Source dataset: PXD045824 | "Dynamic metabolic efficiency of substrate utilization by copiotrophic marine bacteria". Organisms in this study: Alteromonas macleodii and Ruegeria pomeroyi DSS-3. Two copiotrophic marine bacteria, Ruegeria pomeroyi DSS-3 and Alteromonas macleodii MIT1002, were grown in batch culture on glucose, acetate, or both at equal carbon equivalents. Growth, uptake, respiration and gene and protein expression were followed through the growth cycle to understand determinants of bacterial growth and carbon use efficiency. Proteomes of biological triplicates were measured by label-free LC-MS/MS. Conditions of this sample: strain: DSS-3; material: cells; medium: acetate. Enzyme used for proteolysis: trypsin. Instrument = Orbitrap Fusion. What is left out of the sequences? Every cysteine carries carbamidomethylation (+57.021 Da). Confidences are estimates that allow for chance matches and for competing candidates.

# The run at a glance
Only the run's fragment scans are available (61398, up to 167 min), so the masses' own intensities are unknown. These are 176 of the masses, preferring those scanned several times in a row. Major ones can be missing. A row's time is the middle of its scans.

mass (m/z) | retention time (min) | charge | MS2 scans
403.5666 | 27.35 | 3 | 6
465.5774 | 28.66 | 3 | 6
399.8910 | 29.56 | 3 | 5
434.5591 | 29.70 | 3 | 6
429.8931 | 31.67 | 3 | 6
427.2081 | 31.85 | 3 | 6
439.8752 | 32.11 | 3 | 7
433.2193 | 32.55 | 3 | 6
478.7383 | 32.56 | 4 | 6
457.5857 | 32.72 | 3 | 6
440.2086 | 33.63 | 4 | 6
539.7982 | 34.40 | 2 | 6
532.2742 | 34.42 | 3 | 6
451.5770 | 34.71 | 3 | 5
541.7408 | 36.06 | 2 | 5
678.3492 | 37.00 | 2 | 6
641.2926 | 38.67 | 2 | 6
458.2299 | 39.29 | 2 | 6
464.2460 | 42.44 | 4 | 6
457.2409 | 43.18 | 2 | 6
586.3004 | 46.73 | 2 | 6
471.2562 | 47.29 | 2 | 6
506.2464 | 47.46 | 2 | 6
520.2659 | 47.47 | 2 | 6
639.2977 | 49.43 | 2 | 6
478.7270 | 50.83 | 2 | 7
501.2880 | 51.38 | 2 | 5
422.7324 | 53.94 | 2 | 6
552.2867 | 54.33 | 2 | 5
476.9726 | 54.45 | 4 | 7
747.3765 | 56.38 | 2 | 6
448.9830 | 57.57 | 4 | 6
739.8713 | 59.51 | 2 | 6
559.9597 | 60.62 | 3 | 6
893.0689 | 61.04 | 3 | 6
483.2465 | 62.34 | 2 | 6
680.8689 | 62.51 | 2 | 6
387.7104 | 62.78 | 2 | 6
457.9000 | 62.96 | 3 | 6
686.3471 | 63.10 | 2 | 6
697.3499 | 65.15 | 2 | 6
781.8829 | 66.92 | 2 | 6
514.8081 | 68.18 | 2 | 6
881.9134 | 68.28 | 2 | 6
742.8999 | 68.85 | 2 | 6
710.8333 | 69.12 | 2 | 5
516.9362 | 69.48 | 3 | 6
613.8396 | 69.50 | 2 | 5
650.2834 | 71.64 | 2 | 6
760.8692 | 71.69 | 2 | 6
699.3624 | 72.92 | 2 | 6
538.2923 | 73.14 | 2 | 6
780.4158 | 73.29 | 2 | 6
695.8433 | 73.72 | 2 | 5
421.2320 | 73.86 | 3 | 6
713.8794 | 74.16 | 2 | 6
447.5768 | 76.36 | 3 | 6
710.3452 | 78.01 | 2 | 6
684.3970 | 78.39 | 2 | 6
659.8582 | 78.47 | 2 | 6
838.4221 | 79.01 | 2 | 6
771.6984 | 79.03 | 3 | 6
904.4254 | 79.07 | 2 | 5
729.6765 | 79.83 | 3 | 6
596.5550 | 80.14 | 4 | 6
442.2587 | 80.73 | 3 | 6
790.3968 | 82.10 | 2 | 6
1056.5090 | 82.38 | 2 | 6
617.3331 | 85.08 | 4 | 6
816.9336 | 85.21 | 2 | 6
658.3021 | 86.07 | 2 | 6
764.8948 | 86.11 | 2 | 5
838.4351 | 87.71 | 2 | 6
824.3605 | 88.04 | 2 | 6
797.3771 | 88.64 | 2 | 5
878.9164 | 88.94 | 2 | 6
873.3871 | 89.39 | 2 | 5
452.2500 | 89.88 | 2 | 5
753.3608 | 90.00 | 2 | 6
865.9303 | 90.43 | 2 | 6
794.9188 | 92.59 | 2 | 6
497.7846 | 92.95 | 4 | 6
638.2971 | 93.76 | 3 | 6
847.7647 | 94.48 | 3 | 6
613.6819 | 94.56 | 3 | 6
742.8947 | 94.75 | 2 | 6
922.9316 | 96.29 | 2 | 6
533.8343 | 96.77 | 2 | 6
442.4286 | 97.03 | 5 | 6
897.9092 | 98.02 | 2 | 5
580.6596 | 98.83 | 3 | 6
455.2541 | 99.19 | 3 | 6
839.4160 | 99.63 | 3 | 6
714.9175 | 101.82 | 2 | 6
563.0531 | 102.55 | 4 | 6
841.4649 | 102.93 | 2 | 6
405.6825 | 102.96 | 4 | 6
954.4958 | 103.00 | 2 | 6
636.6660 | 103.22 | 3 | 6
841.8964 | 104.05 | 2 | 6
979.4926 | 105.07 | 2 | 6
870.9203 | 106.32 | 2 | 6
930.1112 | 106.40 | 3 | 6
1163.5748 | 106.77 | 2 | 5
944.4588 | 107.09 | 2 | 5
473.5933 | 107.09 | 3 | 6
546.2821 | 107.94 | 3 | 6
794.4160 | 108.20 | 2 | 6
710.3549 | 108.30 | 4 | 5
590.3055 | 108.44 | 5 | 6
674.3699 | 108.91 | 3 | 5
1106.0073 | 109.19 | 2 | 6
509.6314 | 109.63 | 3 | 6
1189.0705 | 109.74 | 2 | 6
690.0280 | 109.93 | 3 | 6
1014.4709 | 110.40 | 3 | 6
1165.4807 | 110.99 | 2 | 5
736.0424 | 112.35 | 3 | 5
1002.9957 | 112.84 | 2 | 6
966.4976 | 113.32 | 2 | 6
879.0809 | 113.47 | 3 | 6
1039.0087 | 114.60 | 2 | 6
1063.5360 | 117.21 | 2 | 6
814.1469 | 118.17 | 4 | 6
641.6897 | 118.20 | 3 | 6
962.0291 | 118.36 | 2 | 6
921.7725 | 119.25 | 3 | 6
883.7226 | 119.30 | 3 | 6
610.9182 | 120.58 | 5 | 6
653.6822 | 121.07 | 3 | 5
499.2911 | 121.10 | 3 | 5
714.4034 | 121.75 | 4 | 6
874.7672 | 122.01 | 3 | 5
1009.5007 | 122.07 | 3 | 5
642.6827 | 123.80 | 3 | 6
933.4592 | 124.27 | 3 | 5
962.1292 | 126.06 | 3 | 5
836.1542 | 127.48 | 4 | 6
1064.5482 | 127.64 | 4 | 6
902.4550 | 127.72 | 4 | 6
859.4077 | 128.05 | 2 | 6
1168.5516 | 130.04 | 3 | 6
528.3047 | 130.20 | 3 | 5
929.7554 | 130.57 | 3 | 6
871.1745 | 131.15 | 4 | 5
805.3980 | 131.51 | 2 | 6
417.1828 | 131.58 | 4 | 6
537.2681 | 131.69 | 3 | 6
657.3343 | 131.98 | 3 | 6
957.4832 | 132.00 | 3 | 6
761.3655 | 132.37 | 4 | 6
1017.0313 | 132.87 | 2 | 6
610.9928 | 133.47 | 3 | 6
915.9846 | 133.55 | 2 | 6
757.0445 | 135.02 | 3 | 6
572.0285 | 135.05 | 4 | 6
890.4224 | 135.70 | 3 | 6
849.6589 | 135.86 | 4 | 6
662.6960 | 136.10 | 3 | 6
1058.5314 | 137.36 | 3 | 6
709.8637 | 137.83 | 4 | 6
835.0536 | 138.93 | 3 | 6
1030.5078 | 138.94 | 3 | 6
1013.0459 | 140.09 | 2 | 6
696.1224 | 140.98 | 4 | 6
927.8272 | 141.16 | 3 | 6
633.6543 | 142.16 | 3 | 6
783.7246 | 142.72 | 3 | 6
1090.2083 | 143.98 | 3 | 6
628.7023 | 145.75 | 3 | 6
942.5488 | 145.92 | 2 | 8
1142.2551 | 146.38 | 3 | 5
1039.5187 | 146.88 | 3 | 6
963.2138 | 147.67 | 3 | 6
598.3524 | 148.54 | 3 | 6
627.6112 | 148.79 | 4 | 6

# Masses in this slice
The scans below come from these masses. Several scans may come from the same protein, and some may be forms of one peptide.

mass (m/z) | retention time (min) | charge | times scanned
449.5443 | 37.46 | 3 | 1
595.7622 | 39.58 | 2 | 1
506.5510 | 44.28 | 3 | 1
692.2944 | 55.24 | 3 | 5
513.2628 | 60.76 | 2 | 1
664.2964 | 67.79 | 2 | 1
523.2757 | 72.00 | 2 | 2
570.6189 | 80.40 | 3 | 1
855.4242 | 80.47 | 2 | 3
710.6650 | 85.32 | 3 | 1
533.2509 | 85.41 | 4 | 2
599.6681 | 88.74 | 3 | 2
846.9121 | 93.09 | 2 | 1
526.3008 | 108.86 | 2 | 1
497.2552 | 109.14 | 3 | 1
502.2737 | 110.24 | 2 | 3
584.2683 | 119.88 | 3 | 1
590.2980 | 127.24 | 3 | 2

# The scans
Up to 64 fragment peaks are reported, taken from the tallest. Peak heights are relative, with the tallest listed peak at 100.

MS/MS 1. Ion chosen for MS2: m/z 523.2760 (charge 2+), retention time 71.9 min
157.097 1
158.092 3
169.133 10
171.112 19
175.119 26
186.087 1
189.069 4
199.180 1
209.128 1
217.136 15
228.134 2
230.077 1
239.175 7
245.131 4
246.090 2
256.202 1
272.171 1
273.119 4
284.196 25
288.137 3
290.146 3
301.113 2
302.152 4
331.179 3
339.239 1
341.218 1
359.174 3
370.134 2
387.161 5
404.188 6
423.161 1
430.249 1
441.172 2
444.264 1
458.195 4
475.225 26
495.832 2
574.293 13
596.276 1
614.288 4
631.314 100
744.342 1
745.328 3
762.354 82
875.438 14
Likeliest peptide: GLIMGVANDR, high
Source protein: Enoyl-[acyl-carrier-protein] reductase [NADH] (fabI-3, Q5LKE2)
Peaks accounted for: 157.10 GV internal | 158.09 y(1)-NH3 | 171.11 b(2) | 175.12 y(1) | 186.09 AN internal | 189.07 MG internal | 217.14 IM-CO internal | 228.13 GVA internal | 230.08 ND internal | 245.13 IM internal | 256.20 a(3) | 273.12 y(2)-NH3 | 284.20 b(3) | 288.14 MGV internal | 290.15 y(2) | 301.11 AND internal | 302.15 IMG internal | 359.17 MGVA internal | 387.16 y(3)-NH3 | 404.19 y(3) | 458.20 y(4)-NH3 | 475.23 y(4) | 574.29 y(5) | 614.29 y(6)-NH3 | 631.31 y(6) | 744.34 y(7)-H2O | 745.33 y(7)-NH3 | 762.35 y(7) | 875.44 y(8)

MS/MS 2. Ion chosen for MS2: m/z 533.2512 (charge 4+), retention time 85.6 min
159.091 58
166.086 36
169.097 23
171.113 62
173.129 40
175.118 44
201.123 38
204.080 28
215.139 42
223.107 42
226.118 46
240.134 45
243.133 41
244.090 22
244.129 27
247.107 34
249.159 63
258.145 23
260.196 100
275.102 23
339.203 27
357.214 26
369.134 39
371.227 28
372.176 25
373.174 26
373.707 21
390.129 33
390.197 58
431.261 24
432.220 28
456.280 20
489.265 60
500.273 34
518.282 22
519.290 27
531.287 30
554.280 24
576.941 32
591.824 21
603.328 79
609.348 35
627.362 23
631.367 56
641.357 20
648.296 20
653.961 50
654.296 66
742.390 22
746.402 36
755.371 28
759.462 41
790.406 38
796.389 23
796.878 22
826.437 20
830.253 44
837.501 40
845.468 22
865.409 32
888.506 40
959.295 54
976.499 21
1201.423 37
Likeliest peptide: AVCAHCDADELEKLEEIK, fairly high
Source protein: Transcriptional activator protein FnrL (fnrL, Q5LMN2)
Peaks accounted for: 171.11 b(2) | 260.20 y(2) | 369.13 CAH internal | 371.23 y(3)-H2O | 372.18 ELE internal | 500.27 y(4)-H2O | 518.28 y(4) | 576.94 y(14)+++ | 631.37 y(5) | 653.96 y(16)+++ | 654.30 y(16)+++ iso1 | 759.46 y(6) | 888.51 y(7)
Apparently also in the isolation window: DKLVSSEVRPAVENLVNEK (4+, m/z 532.29): 244.13 b(2) | 357.21 b(3) | 390.20 y(3) | 456.28 b(4) | 489.27 y(4)

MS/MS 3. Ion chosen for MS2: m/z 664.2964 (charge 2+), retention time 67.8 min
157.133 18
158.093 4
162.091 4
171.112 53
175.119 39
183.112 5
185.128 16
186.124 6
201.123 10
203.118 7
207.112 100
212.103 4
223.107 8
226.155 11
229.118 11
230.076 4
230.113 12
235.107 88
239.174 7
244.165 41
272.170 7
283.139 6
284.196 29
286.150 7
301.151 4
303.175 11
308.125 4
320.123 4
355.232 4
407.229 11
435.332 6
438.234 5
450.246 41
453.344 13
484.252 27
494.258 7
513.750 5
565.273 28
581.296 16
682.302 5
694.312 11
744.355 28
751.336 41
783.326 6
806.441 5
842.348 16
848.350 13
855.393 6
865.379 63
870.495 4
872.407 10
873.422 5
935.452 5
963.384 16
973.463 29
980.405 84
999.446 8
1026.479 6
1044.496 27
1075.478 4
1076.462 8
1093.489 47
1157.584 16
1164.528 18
Likeliest peptide: YALDNGEDFQR, high
Source protein: Thioredoxin SoxW (soxW, Q5LUR1)
Peaks accounted for: 157.13 AL-CO internal | 158.09 y(1)-NH3 | 175.12 y(1) | 185.13 AL internal | 201.12 LD-CO internal | 207.11 a(2) | 229.12 LD internal | 230.08 DN internal | 235.11 b(2) | 286.15 y(2)-NH3 | 303.18 y(2) | 450.25 y(3) | 565.27 y(4) | 694.31 y(5) | 751.34 y(6) | 848.35 y(7)-NH3 | 865.38 y(7) | 963.38 y(8)-NH3 | 980.41 y(8) | 1075.48 y(9)-H2O | 1076.46 y(9)-NH3 | 1093.49 y(9) | 1164.53 y(10)

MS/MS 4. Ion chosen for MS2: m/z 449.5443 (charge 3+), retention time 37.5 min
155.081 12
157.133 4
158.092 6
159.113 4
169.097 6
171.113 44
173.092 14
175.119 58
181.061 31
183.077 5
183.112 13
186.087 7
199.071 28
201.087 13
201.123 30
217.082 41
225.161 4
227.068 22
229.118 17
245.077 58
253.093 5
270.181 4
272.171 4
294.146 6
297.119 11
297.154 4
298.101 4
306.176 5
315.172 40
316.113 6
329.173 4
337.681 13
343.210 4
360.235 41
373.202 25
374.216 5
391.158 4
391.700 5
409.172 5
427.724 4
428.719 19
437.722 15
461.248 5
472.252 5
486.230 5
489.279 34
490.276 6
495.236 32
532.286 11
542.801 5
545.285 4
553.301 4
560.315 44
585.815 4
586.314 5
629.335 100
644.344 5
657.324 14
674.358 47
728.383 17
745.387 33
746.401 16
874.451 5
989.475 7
Likeliest peptide: EDLDEANAEGKR, high
Source protein: Thioredoxin SoxW (soxW, Q5LUR1)
Peaks accounted for: 158.09 y(1)-NH3 | 173.09 EA-CO internal | 175.12 y(1) | 183.08 EA-H2O internal | 186.09 AN internal | 201.09 EA internal | 201.12 DL-CO internal | 217.08 a(2) | 227.07 b(2)-H2O | 229.12 DL internal | 245.08 b(2) | 298.10 DEA-H2O internal | 316.11 DEA internal | 329.17 y(6)-NH3++ | 337.68 y(6)++ | 343.21 y(3)-NH3 | 360.24 y(3) | 373.20 y(7)++ | 428.72 y(8)-H2O++ | 437.72 y(8)++ | 472.25 y(4)-NH3 | 486.23 y(9)-H2O++ | 489.28 y(4) | 495.24 y(9)++ | 560.32 y(5) | 657.32 y(6)-NH3 | 674.36 y(6) | 745.39 y(7) | 989.48 y(9)

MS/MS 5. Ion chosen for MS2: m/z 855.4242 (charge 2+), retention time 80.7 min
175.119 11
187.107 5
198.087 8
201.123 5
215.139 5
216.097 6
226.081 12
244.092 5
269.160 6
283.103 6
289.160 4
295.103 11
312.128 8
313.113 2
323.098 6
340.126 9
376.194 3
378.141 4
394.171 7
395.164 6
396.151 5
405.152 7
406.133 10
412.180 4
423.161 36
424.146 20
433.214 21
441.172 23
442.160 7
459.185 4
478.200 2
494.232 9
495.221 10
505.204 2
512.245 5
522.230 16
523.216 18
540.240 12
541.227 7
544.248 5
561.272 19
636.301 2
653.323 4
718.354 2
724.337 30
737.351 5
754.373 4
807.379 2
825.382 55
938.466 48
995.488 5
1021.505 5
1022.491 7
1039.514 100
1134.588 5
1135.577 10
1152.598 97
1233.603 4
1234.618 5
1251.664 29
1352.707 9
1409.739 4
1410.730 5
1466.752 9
Likeliest peptide: ENGGTVLTLTYQGSNR, high
Source protein: Enoyl-[acyl-carrier-protein] reductase [NADH] (fabI-3, Q5LKE2)
Peaks accounted for: 175.12 y(1) | 201.12 TV internal | 215.14 LT internal | 216.10 a(2) | 226.08 b(2)-H2O | 244.09 b(2) | 283.10 b(3)-H2O | 289.16 y(2) | 340.13 b(4)-H2O | 376.19 y(3) | 433.21 y(4) | 441.17 b(5)-H2O | 442.16 b(5)-NH3 | 459.19 b(5) | 540.24 b(6)-H2O | 541.23 b(6)-NH3 | 544.25 y(5)-NH3 | 561.27 y(5) | 653.32 b(7)-H2O | 724.34 y(6) | 754.37 b(8)-H2O | 807.38 y(7)-H2O | 825.38 y(7) | 938.47 y(8) | 1021.51 y(9)-H2O | 1022.49 y(9)-NH3 | 1039.51 y(9) | 1134.59 y(10)-H2O | 1135.58 y(10)-NH3 | 1152.60 y(10) | 1251.66 y(11) | 1352.71 y(12) | 1409.74 y(13) | 1410.73 y(13) iso1 | 1466.75 y(14)

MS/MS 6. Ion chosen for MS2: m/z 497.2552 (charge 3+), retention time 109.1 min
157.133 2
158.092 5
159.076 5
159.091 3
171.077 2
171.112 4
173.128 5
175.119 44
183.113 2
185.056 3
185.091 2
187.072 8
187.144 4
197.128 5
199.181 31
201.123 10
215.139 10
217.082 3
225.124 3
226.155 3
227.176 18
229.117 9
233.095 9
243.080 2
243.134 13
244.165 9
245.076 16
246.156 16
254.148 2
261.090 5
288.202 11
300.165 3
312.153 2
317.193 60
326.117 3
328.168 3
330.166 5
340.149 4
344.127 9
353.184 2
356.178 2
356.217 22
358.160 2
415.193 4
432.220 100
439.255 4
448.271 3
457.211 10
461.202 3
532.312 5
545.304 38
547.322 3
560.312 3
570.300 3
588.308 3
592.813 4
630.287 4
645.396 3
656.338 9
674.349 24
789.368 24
Likeliest peptide: LLEMTLDELDAAR, high
Source protein: Transcriptional activator protein FnrL (fnrL, Q5LMN2)
Peaks accounted for: 158.09 y(1)-NH3 | 159.08 DA-CO internal | 175.12 y(1) | 187.07 DA internal | 187.14 TL-CO internal | 197.13 TL-H2O internal | 199.18 a(2) | 201.12 LD-CO internal | 215.14 TL internal | 217.08 DE-CO internal | 225.12 LE-H2O internal | 227.18 b(2) | 229.12 LD internal | 233.10 MT internal | 243.08 EM-H2O internal | 243.13 LE internal | 245.08 DE internal | 246.16 y(2) | 261.09 EM internal | 300.17 y(3)-NH3 | 312.15 TLD-H2O internal | 317.19 y(3) | 330.17 TLD internal | 340.15 LDE-H2O internal | 356.22 b(3) | 358.16 LDE internal | 415.19 y(4)-NH3 | 432.22 y(4) | 545.30 y(5) | 560.31 a(5) | 570.30 b(5)-H2O | 588.31 b(5) | 656.34 y(6)-H2O | 674.35 y(6) | 789.37 y(7)

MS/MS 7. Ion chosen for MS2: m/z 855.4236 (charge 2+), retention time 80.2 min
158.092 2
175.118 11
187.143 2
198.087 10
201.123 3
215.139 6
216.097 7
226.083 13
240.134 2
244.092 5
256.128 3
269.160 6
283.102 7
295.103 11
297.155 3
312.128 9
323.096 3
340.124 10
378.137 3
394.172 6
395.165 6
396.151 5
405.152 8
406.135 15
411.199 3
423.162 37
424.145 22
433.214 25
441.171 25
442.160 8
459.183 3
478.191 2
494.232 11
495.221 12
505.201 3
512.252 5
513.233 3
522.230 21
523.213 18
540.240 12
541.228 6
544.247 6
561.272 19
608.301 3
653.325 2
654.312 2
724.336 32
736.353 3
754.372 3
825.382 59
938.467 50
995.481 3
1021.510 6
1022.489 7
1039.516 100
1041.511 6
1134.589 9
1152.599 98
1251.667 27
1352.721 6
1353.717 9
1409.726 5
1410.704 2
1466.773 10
Same precursor as scan 5. Shared peaks include that scan's y(6), y(7), y(8), y(9), y(10), y(11), y(12) and y(13).
Likeliest peptide: ENGGTVLTLTYQGSNR, high
Source protein: Enoyl-[acyl-carrier-protein] reductase [NADH] (fabI-3, Q5LKE2)
Peaks accounted for: 158.09 y(1)-NH3 | 175.12 y(1) | 187.14 LT-CO internal | 201.12 TV internal | 215.14 LT internal | 216.10 a(2) | 226.08 b(2)-H2O | 244.09 b(2) | 283.10 b(3)-H2O | 340.12 b(4)-H2O | 433.21 y(4) | 441.17 b(5)-H2O | 442.16 b(5)-NH3 | 459.18 b(5) | 540.24 b(6)-H2O | 541.23 b(6)-NH3 | 544.25 y(5)-NH3 | 561.27 y(5) | 653.33 b(7)-H2O | 654.31 b(7)-NH3 | 724.34 y(6) | 754.37 b(8)-H2O | 825.38 y(7) | 938.47 y(8) | 1021.51 y(9)-H2O | 1022.49 y(9)-NH3 | 1039.52 y(9) | 1134.59 y(10)-H2O | 1152.60 y(10) | 1251.67 y(11) | 1352.72 y(12) | 1353.72 y(12) iso1 | 1409.73 y(13)

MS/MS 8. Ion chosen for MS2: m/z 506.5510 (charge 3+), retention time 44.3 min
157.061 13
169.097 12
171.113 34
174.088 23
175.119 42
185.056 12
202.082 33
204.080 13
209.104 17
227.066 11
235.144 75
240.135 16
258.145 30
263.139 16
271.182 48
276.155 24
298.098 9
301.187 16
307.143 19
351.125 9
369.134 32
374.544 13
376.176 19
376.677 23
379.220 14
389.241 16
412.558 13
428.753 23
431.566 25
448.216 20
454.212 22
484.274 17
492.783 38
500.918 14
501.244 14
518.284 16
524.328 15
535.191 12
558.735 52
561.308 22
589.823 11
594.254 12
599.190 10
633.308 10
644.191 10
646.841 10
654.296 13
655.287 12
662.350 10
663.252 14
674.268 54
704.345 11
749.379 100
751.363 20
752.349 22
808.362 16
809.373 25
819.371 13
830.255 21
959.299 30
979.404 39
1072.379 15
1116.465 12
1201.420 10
Likeliest peptide: AVCAHCDADELEK, high
Source protein: Transcriptional activator protein FnrL (fnrL, Q5LMN2)
Peaks accounted for: 171.11 b(2) | 258.15 y(2)-H2O | 276.16 y(2) | 369.13 CAH internal | 389.24 y(3) | 518.28 y(4) | 558.74 y(9)++ | 594.25 y(10)++ | 633.31 y(5) | 674.27 y(11)++ | 704.35 y(6) | 819.37 y(7) | 979.40 y(8) | 1116.47 y(9)

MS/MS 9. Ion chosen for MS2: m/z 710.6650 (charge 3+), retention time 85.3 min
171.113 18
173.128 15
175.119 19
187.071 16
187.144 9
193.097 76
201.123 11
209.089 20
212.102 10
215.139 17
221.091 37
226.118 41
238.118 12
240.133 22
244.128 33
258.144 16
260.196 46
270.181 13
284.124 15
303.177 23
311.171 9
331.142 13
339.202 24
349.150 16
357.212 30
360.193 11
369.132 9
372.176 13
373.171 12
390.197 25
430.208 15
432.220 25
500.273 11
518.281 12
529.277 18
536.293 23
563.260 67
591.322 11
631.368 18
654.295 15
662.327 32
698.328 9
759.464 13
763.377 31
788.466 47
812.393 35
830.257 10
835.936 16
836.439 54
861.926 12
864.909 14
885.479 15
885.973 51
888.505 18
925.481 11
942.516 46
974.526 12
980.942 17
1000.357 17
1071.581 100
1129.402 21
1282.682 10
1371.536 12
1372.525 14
The same neutral mass as scan 2, in a different charge state and at about the same time. Recurring here: scan 2's b(2), y(2), y(4), y(5), y(6) and y(7).
Likeliest peptide: AVCAHCDADELEKLEEIK, fairly high
Source protein: Transcriptional activator protein FnrL (fnrL, Q5LMN2)
Peaks accounted for: 171.11 b(2) | 260.20 y(2) | 331.14 b(3) | 500.27 y(4)-H2O | 518.28 y(4) | 631.37 y(5) | 759.46 y(6) | 864.91 y(14)++ | 888.51 y(7) | 1000.36 b(9) | 1129.40 b(10) | 1371.54 b(12)
Apparently also in the isolation window: GYQPGEPNFAVIK (2+, m/z 710.36): 221.09 b(2) | 349.15 b(3) | 788.47 y(7) | 974.53 y(9) | 1071.58 y(10)

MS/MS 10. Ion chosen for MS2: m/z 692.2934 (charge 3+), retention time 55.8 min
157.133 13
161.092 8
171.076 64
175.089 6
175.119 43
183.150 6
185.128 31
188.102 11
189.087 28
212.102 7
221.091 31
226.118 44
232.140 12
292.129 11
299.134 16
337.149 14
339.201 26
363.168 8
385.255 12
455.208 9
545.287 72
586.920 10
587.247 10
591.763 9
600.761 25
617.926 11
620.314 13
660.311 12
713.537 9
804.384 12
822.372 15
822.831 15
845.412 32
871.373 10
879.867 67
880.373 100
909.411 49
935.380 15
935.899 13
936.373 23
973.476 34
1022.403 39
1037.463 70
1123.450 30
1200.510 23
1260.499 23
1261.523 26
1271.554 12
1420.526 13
Likeliest peptide: STQPQLCHTSCDDCPIR, high
Source protein: Transcriptional activator protein FnrL (fnrL, Q5LMN2)
Peaks accounted for: 161.09 a(2) | 171.08 b(2)-H2O | 175.12 y(1) | 189.09 b(2) | 299.13 b(3)-H2O | 339.20 PQL internal | 385.26 y(3) | 545.29 y(4) | 660.31 y(5) | 822.83 y(13)-NH3++ | 879.87 y(14)++ | 880.37 y(14)++ iso1 | 935.38 y(7) | 1022.40 y(8) | 1123.45 y(9) | 1260.50 y(10) | 1420.53 y(11)

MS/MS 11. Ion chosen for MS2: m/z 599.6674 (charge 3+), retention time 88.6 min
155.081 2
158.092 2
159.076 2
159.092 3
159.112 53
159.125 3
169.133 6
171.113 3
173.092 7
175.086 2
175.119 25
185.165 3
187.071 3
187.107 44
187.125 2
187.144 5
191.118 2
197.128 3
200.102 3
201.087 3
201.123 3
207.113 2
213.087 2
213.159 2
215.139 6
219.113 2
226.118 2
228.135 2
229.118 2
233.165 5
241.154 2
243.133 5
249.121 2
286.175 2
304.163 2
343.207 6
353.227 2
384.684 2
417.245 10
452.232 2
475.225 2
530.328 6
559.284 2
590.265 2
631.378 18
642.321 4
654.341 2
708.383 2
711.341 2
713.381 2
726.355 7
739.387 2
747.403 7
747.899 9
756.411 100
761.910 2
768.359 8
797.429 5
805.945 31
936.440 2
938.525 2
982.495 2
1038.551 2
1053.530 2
Likeliest peptide: SVVPVRDENGLTILER, high
Source protein: Acetyl-CoA acyltransferase/thiolase (SPOA0425, Q5LKF6)
Peaks accounted for: 158.09 y(1)-NH3 | 159.11 a(2) | 169.13 VP-CO internal | 171.11 GL internal | 175.12 y(1) | 187.11 b(2) | 187.14 LT-CO internal | 197.13 VP internal | 215.14 LT internal | 243.13 LE internal | 286.18 b(3) | 304.16 y(2) | 353.23 PVR internal | 417.25 y(3) | 530.33 y(4) | 631.38 y(5) | 711.34 PVRDEN internal | 747.40 y(13)-H2O++ | 747.90 y(13)-NH3++ | 756.41 y(13)++ | 797.43 y(14)-NH3++ | 805.95 y(14)++ | 1053.53 b(10)

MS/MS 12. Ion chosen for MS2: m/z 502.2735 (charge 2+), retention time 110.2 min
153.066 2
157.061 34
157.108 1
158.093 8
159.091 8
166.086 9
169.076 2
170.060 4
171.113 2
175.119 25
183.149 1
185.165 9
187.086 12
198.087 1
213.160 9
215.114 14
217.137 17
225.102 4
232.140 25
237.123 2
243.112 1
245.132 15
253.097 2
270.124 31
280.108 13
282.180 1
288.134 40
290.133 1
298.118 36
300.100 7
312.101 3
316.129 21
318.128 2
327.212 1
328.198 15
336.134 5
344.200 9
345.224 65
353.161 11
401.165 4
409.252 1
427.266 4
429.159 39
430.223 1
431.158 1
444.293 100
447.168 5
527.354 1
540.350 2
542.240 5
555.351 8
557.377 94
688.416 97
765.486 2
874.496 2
Likeliest peptide: EWMLVLGR, high
Source protein: Transcriptional activator protein FnrL (fnrL, Q5LMN2)
Peaks accounted for: 157.11 y(1)-H2O | 158.09 y(1)-NH3 | 159.09 imm(W) | 171.11 LG internal | 175.12 y(1) | 185.17 LV-CO internal | 213.16 LV internal | 215.11 y(2)-NH3 | 217.14 ML-CO internal | 232.14 y(2) | 245.13 ML internal | 288.13 a(2) | 290.13 WM-CO internal | 298.12 b(2)-H2O | 316.13 b(2) | 318.13 WM internal | 327.21 y(3)-H2O | 328.20 y(3)-NH3 | 344.20 MLV internal | 345.22 y(3) | 427.27 y(4)-NH3 | 429.16 b(3)-H2O | 444.29 y(4) | 447.17 b(3) | 540.35 y(5)-NH3 | 542.24 b(4)-H2O | 557.38 y(5) | 688.42 y(6) | 874.50 y(7)

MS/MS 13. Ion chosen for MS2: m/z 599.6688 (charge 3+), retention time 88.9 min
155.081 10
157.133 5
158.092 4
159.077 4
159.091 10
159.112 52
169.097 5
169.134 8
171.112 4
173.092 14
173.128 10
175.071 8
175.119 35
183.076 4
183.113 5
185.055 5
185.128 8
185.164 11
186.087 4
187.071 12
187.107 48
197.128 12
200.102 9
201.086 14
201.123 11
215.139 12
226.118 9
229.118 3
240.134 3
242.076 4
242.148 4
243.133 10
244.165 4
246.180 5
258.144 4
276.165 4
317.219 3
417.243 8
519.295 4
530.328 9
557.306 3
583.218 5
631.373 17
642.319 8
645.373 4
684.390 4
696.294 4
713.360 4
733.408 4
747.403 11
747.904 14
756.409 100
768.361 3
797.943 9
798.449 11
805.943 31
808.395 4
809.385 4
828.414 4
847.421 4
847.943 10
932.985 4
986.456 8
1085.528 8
The same precursor as scan 11 and at about the same time. Shared peaks include scan 11's b(2), y(1), y(3), y(4), y(5), y(13)++ and y(14)++.
Likeliest peptide: SVVPVRDENGLTILER, fairly high
Source protein: Acetyl-CoA acyltransferase/thiolase (SPOA0425, Q5LKF6)
Peaks accounted for: 158.09 y(1)-NH3 | 159.11 a(2) | 169.10 b(2)-H2O | 169.13 VP-CO internal | 171.11 GL internal | 175.12 y(1) | 187.11 b(2) | 197.13 VP internal | 215.14 LT internal | 243.13 LE internal | 417.24 y(3) | 530.33 y(4) | 631.37 y(5) | 747.40 y(13)-H2O++ | 747.90 y(13)-H2O++ iso1 | 756.41 y(13)++ | 805.94 y(14)++

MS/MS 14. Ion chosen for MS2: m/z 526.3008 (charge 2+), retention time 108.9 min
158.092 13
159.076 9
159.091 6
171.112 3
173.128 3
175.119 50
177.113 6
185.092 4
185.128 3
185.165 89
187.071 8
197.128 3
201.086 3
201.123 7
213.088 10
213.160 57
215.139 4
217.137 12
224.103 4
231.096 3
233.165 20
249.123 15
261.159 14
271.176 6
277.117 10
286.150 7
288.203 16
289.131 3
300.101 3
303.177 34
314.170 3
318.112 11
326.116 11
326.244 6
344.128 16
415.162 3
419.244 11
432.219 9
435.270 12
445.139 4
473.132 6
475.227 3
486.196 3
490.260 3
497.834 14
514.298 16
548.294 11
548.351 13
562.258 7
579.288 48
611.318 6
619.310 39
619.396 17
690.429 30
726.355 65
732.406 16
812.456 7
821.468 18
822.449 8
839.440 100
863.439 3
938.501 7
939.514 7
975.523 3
Likeliest peptide: LVLFFEQR, high
Source protein: Thioredoxin SoxW (soxW, Q5LUR1)
Peaks accounted for: 158.09 y(1)-NH3 | 175.12 y(1) | 185.17 a(2) | 213.16 b(2) | 233.17 LF-CO internal | 249.12 FE-CO internal | 261.16 LF internal | 277.12 FE internal | 286.15 y(2)-NH3 | 303.18 y(2) | 326.24 b(3) | 432.22 y(3) | 562.26 y(4)-NH3 | 579.29 y(4) | 726.36 y(5) | 839.44 y(6) | 938.50 y(7)
Apparently also in the isolation window: ETMAALFLR (2+, m/z 526.28): 231.10 b(2) | 288.20 y(2) | 435.27 y(3) | 619.40 y(5) | 690.43 y(6) | 821.47 y(7)

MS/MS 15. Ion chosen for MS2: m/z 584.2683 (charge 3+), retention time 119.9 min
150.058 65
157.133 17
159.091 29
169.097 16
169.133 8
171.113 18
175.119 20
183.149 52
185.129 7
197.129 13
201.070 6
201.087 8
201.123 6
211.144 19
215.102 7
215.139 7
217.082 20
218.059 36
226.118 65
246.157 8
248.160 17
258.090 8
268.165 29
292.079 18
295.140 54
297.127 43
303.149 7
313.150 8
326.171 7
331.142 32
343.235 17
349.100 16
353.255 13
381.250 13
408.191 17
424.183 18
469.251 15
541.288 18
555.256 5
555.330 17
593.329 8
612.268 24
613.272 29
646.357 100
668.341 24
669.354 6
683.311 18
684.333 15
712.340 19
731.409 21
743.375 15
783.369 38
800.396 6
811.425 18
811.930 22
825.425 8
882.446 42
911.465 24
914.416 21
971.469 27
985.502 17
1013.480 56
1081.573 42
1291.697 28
Likeliest peptide: VDGGFHVLGMPQSEFM, high
Source protein: Enoyl-[acyl-carrier-protein] reductase [NADH] (fabI-3, Q5LKE2)
Peaks accounted for: 150.06 y(1) | 215.10 b(2) | 297.13 y(2) | 613.27 b(6) | 712.34 b(7) | 825.43 b(8) | 882.45 b(9) | 1013.48 b(10)
Apparently also in the isolation window: MCGLPIGIKDLFCTK (3+, m/z 584.96): 248.16 y(2) | 292.08 b(2) | 349.10 b(3) | 408.19 y(3) | 555.26 y(4) | 668.34 y(5) | 783.37 y(6) | 911.47 y(7) | 1081.57 y(9)

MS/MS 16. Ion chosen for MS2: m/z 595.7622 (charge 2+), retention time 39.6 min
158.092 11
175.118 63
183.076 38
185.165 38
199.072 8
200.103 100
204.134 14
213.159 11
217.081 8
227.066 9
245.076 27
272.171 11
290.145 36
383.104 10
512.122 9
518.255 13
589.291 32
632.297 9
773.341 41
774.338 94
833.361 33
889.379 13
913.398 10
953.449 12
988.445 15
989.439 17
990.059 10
Against scan 4, this peptide measures about 156.10 Da lighter. The peaks in common include scan 4's b(2). Moved by the same mass: that scan's y(3) to 204.13 (y(2) here), y(6) to 518.26 (y(5) here), y(7) to 589.29 (y(6) here), y(9) to 833.36 (y(8) here).
Likeliest peptide: EDLDEANAEGK, high
Source protein: Thioredoxin SoxW (soxW, Q5LUR1)
Peaks accounted for: 204.13 y(2) | 217.08 a(2) | 227.07 b(2)-H2O | 245.08 b(2) | 518.26 y(5) | 589.29 y(6) | 833.36 y(8)

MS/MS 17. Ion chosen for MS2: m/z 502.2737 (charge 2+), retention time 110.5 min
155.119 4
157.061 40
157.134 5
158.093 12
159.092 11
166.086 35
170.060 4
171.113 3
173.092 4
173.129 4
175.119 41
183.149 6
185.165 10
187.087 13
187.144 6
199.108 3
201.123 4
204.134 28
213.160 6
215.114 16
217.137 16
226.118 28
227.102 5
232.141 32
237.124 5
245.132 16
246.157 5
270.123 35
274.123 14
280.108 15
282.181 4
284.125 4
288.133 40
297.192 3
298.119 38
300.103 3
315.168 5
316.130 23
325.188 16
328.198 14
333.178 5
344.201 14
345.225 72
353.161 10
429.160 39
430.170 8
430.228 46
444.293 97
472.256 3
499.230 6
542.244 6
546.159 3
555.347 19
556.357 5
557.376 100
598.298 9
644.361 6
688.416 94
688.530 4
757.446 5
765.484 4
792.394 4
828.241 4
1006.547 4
Same precursor as scan 12 and at about the same time. The peaks in common include scan 12's b(2), y(1), y(2), y(3), y(4), y(5) and y(6).
Likeliest peptide: EWMLVLGR, high
Source protein: Transcriptional activator protein FnrL (fnrL, Q5LMN2)
Peaks accounted for: 158.09 y(1)-NH3 | 159.09 imm(W) | 171.11 LG internal | 175.12 y(1) | 185.17 LV-CO internal | 213.16 LV internal | 215.11 y(2)-NH3 | 217.14 ML-CO internal | 232.14 y(2) | 245.13 ML internal | 288.13 a(2) | 298.12 b(2)-H2O | 316.13 b(2) | 328.20 y(3)-NH3 | 344.20 MLV internal | 345.23 y(3) | 429.16 b(3)-H2O | 444.29 y(4) | 542.24 b(4)-H2O | 557.38 y(5) | 688.42 y(6)
Apparently also in the isolation window: LCPQVFLTLPEGK (3+, m/z 501.27): 204.13 y(2) | 274.12 b(2) | 333.18 y(3) | 430.23 y(4) | 499.23 b(4) | 598.30 b(5) | 644.36 y(6) | 757.45 y(7)

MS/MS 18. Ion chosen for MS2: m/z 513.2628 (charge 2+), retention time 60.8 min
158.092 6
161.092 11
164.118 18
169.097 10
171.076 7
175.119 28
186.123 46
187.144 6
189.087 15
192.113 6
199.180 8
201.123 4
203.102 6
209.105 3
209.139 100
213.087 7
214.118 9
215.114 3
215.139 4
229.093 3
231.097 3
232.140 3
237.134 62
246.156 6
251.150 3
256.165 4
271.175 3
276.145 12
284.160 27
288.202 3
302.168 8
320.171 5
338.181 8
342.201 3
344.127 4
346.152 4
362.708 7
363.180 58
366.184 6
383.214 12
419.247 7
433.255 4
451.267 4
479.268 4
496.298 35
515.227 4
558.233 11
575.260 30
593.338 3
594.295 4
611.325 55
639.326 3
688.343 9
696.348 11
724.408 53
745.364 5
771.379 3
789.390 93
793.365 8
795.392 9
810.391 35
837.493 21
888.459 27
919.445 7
Likeliest peptide: HVTIPDMGR, high
Source protein: Transcriptional activator protein FnrL (fnrL, Q5LMN2)
Peaks accounted for: 158.09 y(1)-NH3 | 175.12 y(1) | 187.14 TI-CO internal | 201.12 VT internal | 209.14 a(2) | 213.09 PD internal | 215.11 y(2)-NH3 | 215.14 TI internal | 231.10 y(4)-NH3++ | 232.14 y(2) | 237.13 b(2) | 320.17 b(3)-H2O | 338.18 b(3) | 344.13 PDM internal | 346.15 y(3)-NH3 | 363.18 y(3) | 433.26 b(4)-H2O | 451.27 b(4) | 558.23 y(5)-NH3 | 575.26 y(5) | 688.34 y(6) | 771.38 y(7)-H2O | 789.39 y(7) | 888.46 y(8)
Apparently also in the isolation window: STIIDIHAR (2+, m/z 513.29): 189.09 b(2) | 246.16 y(2) | 302.17 b(3) | 383.21 y(3) | 496.30 y(4) | 611.33 y(5) | 724.41 y(6) | 837.49 y(7)

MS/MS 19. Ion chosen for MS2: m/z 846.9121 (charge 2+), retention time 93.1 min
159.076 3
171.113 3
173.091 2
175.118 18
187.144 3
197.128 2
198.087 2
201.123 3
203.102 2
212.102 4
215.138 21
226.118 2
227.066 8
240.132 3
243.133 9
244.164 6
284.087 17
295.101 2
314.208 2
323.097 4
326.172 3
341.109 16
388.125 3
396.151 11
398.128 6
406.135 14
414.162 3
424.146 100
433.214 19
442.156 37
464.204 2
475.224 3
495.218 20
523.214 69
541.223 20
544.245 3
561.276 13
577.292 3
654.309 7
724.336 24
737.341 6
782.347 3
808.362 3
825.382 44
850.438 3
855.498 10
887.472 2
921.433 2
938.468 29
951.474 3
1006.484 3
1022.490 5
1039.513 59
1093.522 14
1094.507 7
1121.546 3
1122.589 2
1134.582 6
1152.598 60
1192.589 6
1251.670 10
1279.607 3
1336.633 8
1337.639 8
Compared with scan 7, this peptide measures about 17.02 Da lighter. Shared peaks include scan 7's y(4), y(5), y(6), y(7), y(8), y(9), y(10) and y(11). Moved by the same mass: that scan's b(2) to 227.07, b(5) to 442.16.
Likeliest peptide: EN[-17.0265]GGTVLTLTYQGSNR, medium
Source protein: Enoyl-[acyl-carrier-protein] reductase [NADH] (fabI-3, Q5LKE2), if the peptide is right
Peaks accounted for: 159.08 GT internal | 175.12 y(1) | 187.14 LT-CO internal | 197.13 LT-H2O internal | 201.12 TV internal | 215.14 LT internal | 227.07 b(2) | 284.09 b(3) | 314.21 TVL internal | 323.10 b(4)-H2O | 341.11 b(4) | 414.16 a(5) | 424.15 b(5)-H2O | 433.21 y(4) | 442.16 b(5) | 523.21 b(6)-H2O | 541.22 b(6) | 544.25 y(5)-NH3 | 561.28 y(5) | 654.31 b(7) | 724.34 y(6) | 737.34 b(8)-H2O | 808.36 y(7)-NH3 | 825.38 y(7) | 921.43 y(8)-NH3 | 938.47 y(8) | 951.47 b(10)-H2O | 1022.49 y(9)-NH3 | 1039.51 y(9) | 1134.58 y(10)-H2O | 1152.60 y(10) | 1251.67 y(11)

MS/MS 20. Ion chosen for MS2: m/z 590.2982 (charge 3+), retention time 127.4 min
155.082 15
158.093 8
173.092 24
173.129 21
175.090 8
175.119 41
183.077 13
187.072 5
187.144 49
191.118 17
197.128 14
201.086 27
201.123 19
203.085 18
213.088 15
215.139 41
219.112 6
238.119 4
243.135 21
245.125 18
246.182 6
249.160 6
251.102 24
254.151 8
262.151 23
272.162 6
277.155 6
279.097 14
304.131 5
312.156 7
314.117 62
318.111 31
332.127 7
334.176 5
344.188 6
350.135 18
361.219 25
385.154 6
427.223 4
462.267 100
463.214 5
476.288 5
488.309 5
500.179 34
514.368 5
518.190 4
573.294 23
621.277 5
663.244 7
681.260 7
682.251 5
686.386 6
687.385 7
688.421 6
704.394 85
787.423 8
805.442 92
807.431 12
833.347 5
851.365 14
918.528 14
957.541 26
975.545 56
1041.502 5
Likeliest peptide: EAMADYLGLTLETVSR, high
Source protein: Transcriptional activator protein FnrL (fnrL, Q5LMN2)
Peaks accounted for: 158.09 y(1)-NH3 | 173.09 a(2) | 173.13 TV-CO internal | 175.09 AM-CO internal | 175.12 y(1) | 183.08 b(2)-H2O | 187.07 AD internal | 187.14 LT-CO internal | 197.13 LT-H2O internal | 201.09 b(2) | 201.12 TV internal | 203.09 AM internal | 215.14 LT internal | 243.14 LE internal | 245.13 y(2)-NH3 | 249.16 YL-CO internal | 251.10 DY-CO internal | 254.15 GLT-H2O internal | 262.15 y(2) | 272.16 GLT internal | 277.16 YL internal | 279.10 DY internal | 304.13 a(3) | 314.12 b(3)-H2O | 318.11 MAD internal | 332.13 b(3) | 334.18 YLG internal | 344.19 y(3)-NH3 | 350.14 ADY internal | 361.22 y(3) | 385.15 b(4)-H2O | 462.27 y(4) | 500.18 b(5)-H2O | 518.19 b(5) | 573.29 y(5)-H2O | 663.24 b(6)-H2O | 681.26 b(6) | 686.39 y(6)-H2O | 704.39 y(6) | 787.42 y(7)-H2O | 805.44 y(7) | 833.35 b(8)-H2O | 851.37 b(8) | 918.53 y(8) | 957.54 y(9)-H2O | 975.55 y(9)

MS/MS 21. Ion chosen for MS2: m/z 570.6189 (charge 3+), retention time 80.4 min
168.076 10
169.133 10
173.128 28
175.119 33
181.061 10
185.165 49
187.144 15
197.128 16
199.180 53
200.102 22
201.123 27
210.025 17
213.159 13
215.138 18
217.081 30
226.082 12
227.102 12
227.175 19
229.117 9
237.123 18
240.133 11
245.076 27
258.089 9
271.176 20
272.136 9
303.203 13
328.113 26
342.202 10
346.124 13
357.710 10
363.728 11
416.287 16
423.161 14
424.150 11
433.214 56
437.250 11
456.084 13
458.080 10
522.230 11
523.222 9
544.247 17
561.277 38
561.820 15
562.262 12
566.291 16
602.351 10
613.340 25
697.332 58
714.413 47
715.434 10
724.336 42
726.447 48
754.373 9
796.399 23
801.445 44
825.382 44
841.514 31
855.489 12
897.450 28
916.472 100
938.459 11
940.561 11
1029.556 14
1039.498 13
The same neutral mass as scan 5, in a different charge state and at about the same time. Shared peaks include scan 5's y(1), y(4), y(5), y(6), y(7) and y(8).
Likeliest peptide: ENGGTVLTLTYQGSNR, fairly high
Source protein: Enoyl-[acyl-carrier-protein] reductase [NADH] (fabI-3, Q5LKE2)
Peaks accounted for: 175.12 y(1) | 226.08 b(2)-H2O | 272.14 y(2)-NH3 | 433.21 y(4) | 544.25 y(5)-NH3 | 561.28 y(5) | 724.34 y(6) | 754.37 b(8)-H2O | 825.38 y(7) | 938.46 y(8)
Apparently also in the isolation window: DETVMEYVR (2+, m/z 571.26): 245.08 b(2) | 346.12 b(3) | 437.25 y(3) | 566.29 y(4) | 697.33 y(5) | 796.40 y(6) | 897.45 y(7)

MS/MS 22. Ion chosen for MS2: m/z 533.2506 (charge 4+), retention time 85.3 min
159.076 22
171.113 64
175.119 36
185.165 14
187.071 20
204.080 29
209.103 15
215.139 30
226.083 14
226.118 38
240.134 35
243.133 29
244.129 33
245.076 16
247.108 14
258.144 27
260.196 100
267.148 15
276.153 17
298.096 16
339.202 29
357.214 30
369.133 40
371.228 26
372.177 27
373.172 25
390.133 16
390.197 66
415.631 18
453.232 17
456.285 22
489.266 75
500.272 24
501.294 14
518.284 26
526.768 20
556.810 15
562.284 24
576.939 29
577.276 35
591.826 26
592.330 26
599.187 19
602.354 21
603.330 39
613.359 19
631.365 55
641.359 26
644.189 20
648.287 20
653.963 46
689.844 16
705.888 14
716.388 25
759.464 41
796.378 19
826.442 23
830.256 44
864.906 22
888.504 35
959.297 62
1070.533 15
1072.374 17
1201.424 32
Same neutral mass as scan 9, in a different charge state and at about the same time. The peaks in common include scan 9's b(2), y(2), y(4), y(5), y(6), y(7) and y(14)++.
Likeliest peptide: AVCAHCDADELEKLEEIK, high
Source protein: Transcriptional activator protein FnrL (fnrL, Q5LMN2)
Peaks accounted for: 171.11 b(2) | 260.20 y(2) | 369.13 CAH internal | 371.23 y(3)-H2O | 372.18 ELE internal | 500.27 y(4)-H2O | 501.29 y(8)++ | 518.28 y(4) | 556.81 y(9)-H2O++ | 576.94 y(14)+++ | 577.28 y(14)+++ iso1 | 613.36 y(5)-H2O | 631.37 y(5) | 653.96 y(16)+++ | 759.46 y(6) | 796.38 y(13)++ | 864.91 y(14)++ | 888.50 y(7)
Apparently also in the isolation window: DKLVSSEVRPAVENLVNEK (4+, m/z 532.29): 244.13 b(2) | 276.15 y(2) | 357.21 b(3) | 390.20 y(3) | 456.29 b(4) | 489.27 y(4) | 602.35 y(5) | 716.39 y(6)

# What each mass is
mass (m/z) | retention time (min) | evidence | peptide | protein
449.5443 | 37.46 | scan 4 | EDLDEANAEGKR | soxW
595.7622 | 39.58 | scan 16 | EDLDEANAEGK | soxW
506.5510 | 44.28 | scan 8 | AVCAHCDADELEK | fnrL
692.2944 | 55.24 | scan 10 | STQPQLCHTSCDDCPIR | fnrL
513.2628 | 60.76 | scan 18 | HVTIPDMGR | fnrL
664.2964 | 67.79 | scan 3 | YALDNGEDFQR | soxW
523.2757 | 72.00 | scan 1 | GLIMGVANDR | fabI-3
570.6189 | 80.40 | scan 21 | ENGGTVLTLTYQGSNR | fabI-3
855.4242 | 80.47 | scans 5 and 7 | ENGGTVLTLTYQGSNR | fabI-3
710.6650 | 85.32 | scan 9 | AVCAHCDADELEKLEEIK | fnrL
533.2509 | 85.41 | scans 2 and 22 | AVCAHCDADELEKLEEIK | fnrL
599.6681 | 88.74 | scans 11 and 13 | SVVPVRDENGLTILER | Acetyl-CoA acyltransferase/thiolase (Q5LKF6)
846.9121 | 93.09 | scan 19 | EN[-17.0265]GGTVLTLTYQGSNR (uncertain) | fabI-3, if the peptide is right
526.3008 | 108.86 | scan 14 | LVLFFEQR | soxW
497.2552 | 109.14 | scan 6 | LLEMTLDELDAAR | fnrL
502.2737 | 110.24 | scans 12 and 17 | EWMLVLGR | fnrL
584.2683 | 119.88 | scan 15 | VDGGFHVLGMPQSEFM | fabI-3
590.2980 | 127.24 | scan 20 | EAMADYLGLTLETVSR | fnrL

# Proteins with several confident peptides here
- Scans 1, 5, 7, 15 and 21: 3 peptides of Enoyl-[acyl-carrier-protein] reductase [NADH] (fabI-3, Q5LKE2). These scans cover residues 10-19, 137-152 and 248-263 of its 263 residues. Scan 19 may belong here too.
- Scans 2, 6, 8, 9, 10, 12, 17, 18, 20 and 22: 7 peptides of Transcriptional activator protein FnrL (fnrL, Q5LMN2). These scans cover residues 2-18, 21-38, 132-152, 191-206 and 224-232 of its 247 residues.
- Scans 3, 4, 14 and 16: 4 peptides of Thioredoxin SoxW (soxW, Q5LUR1). These scans cover residues 41-60 and 166-176 of its 191 residues.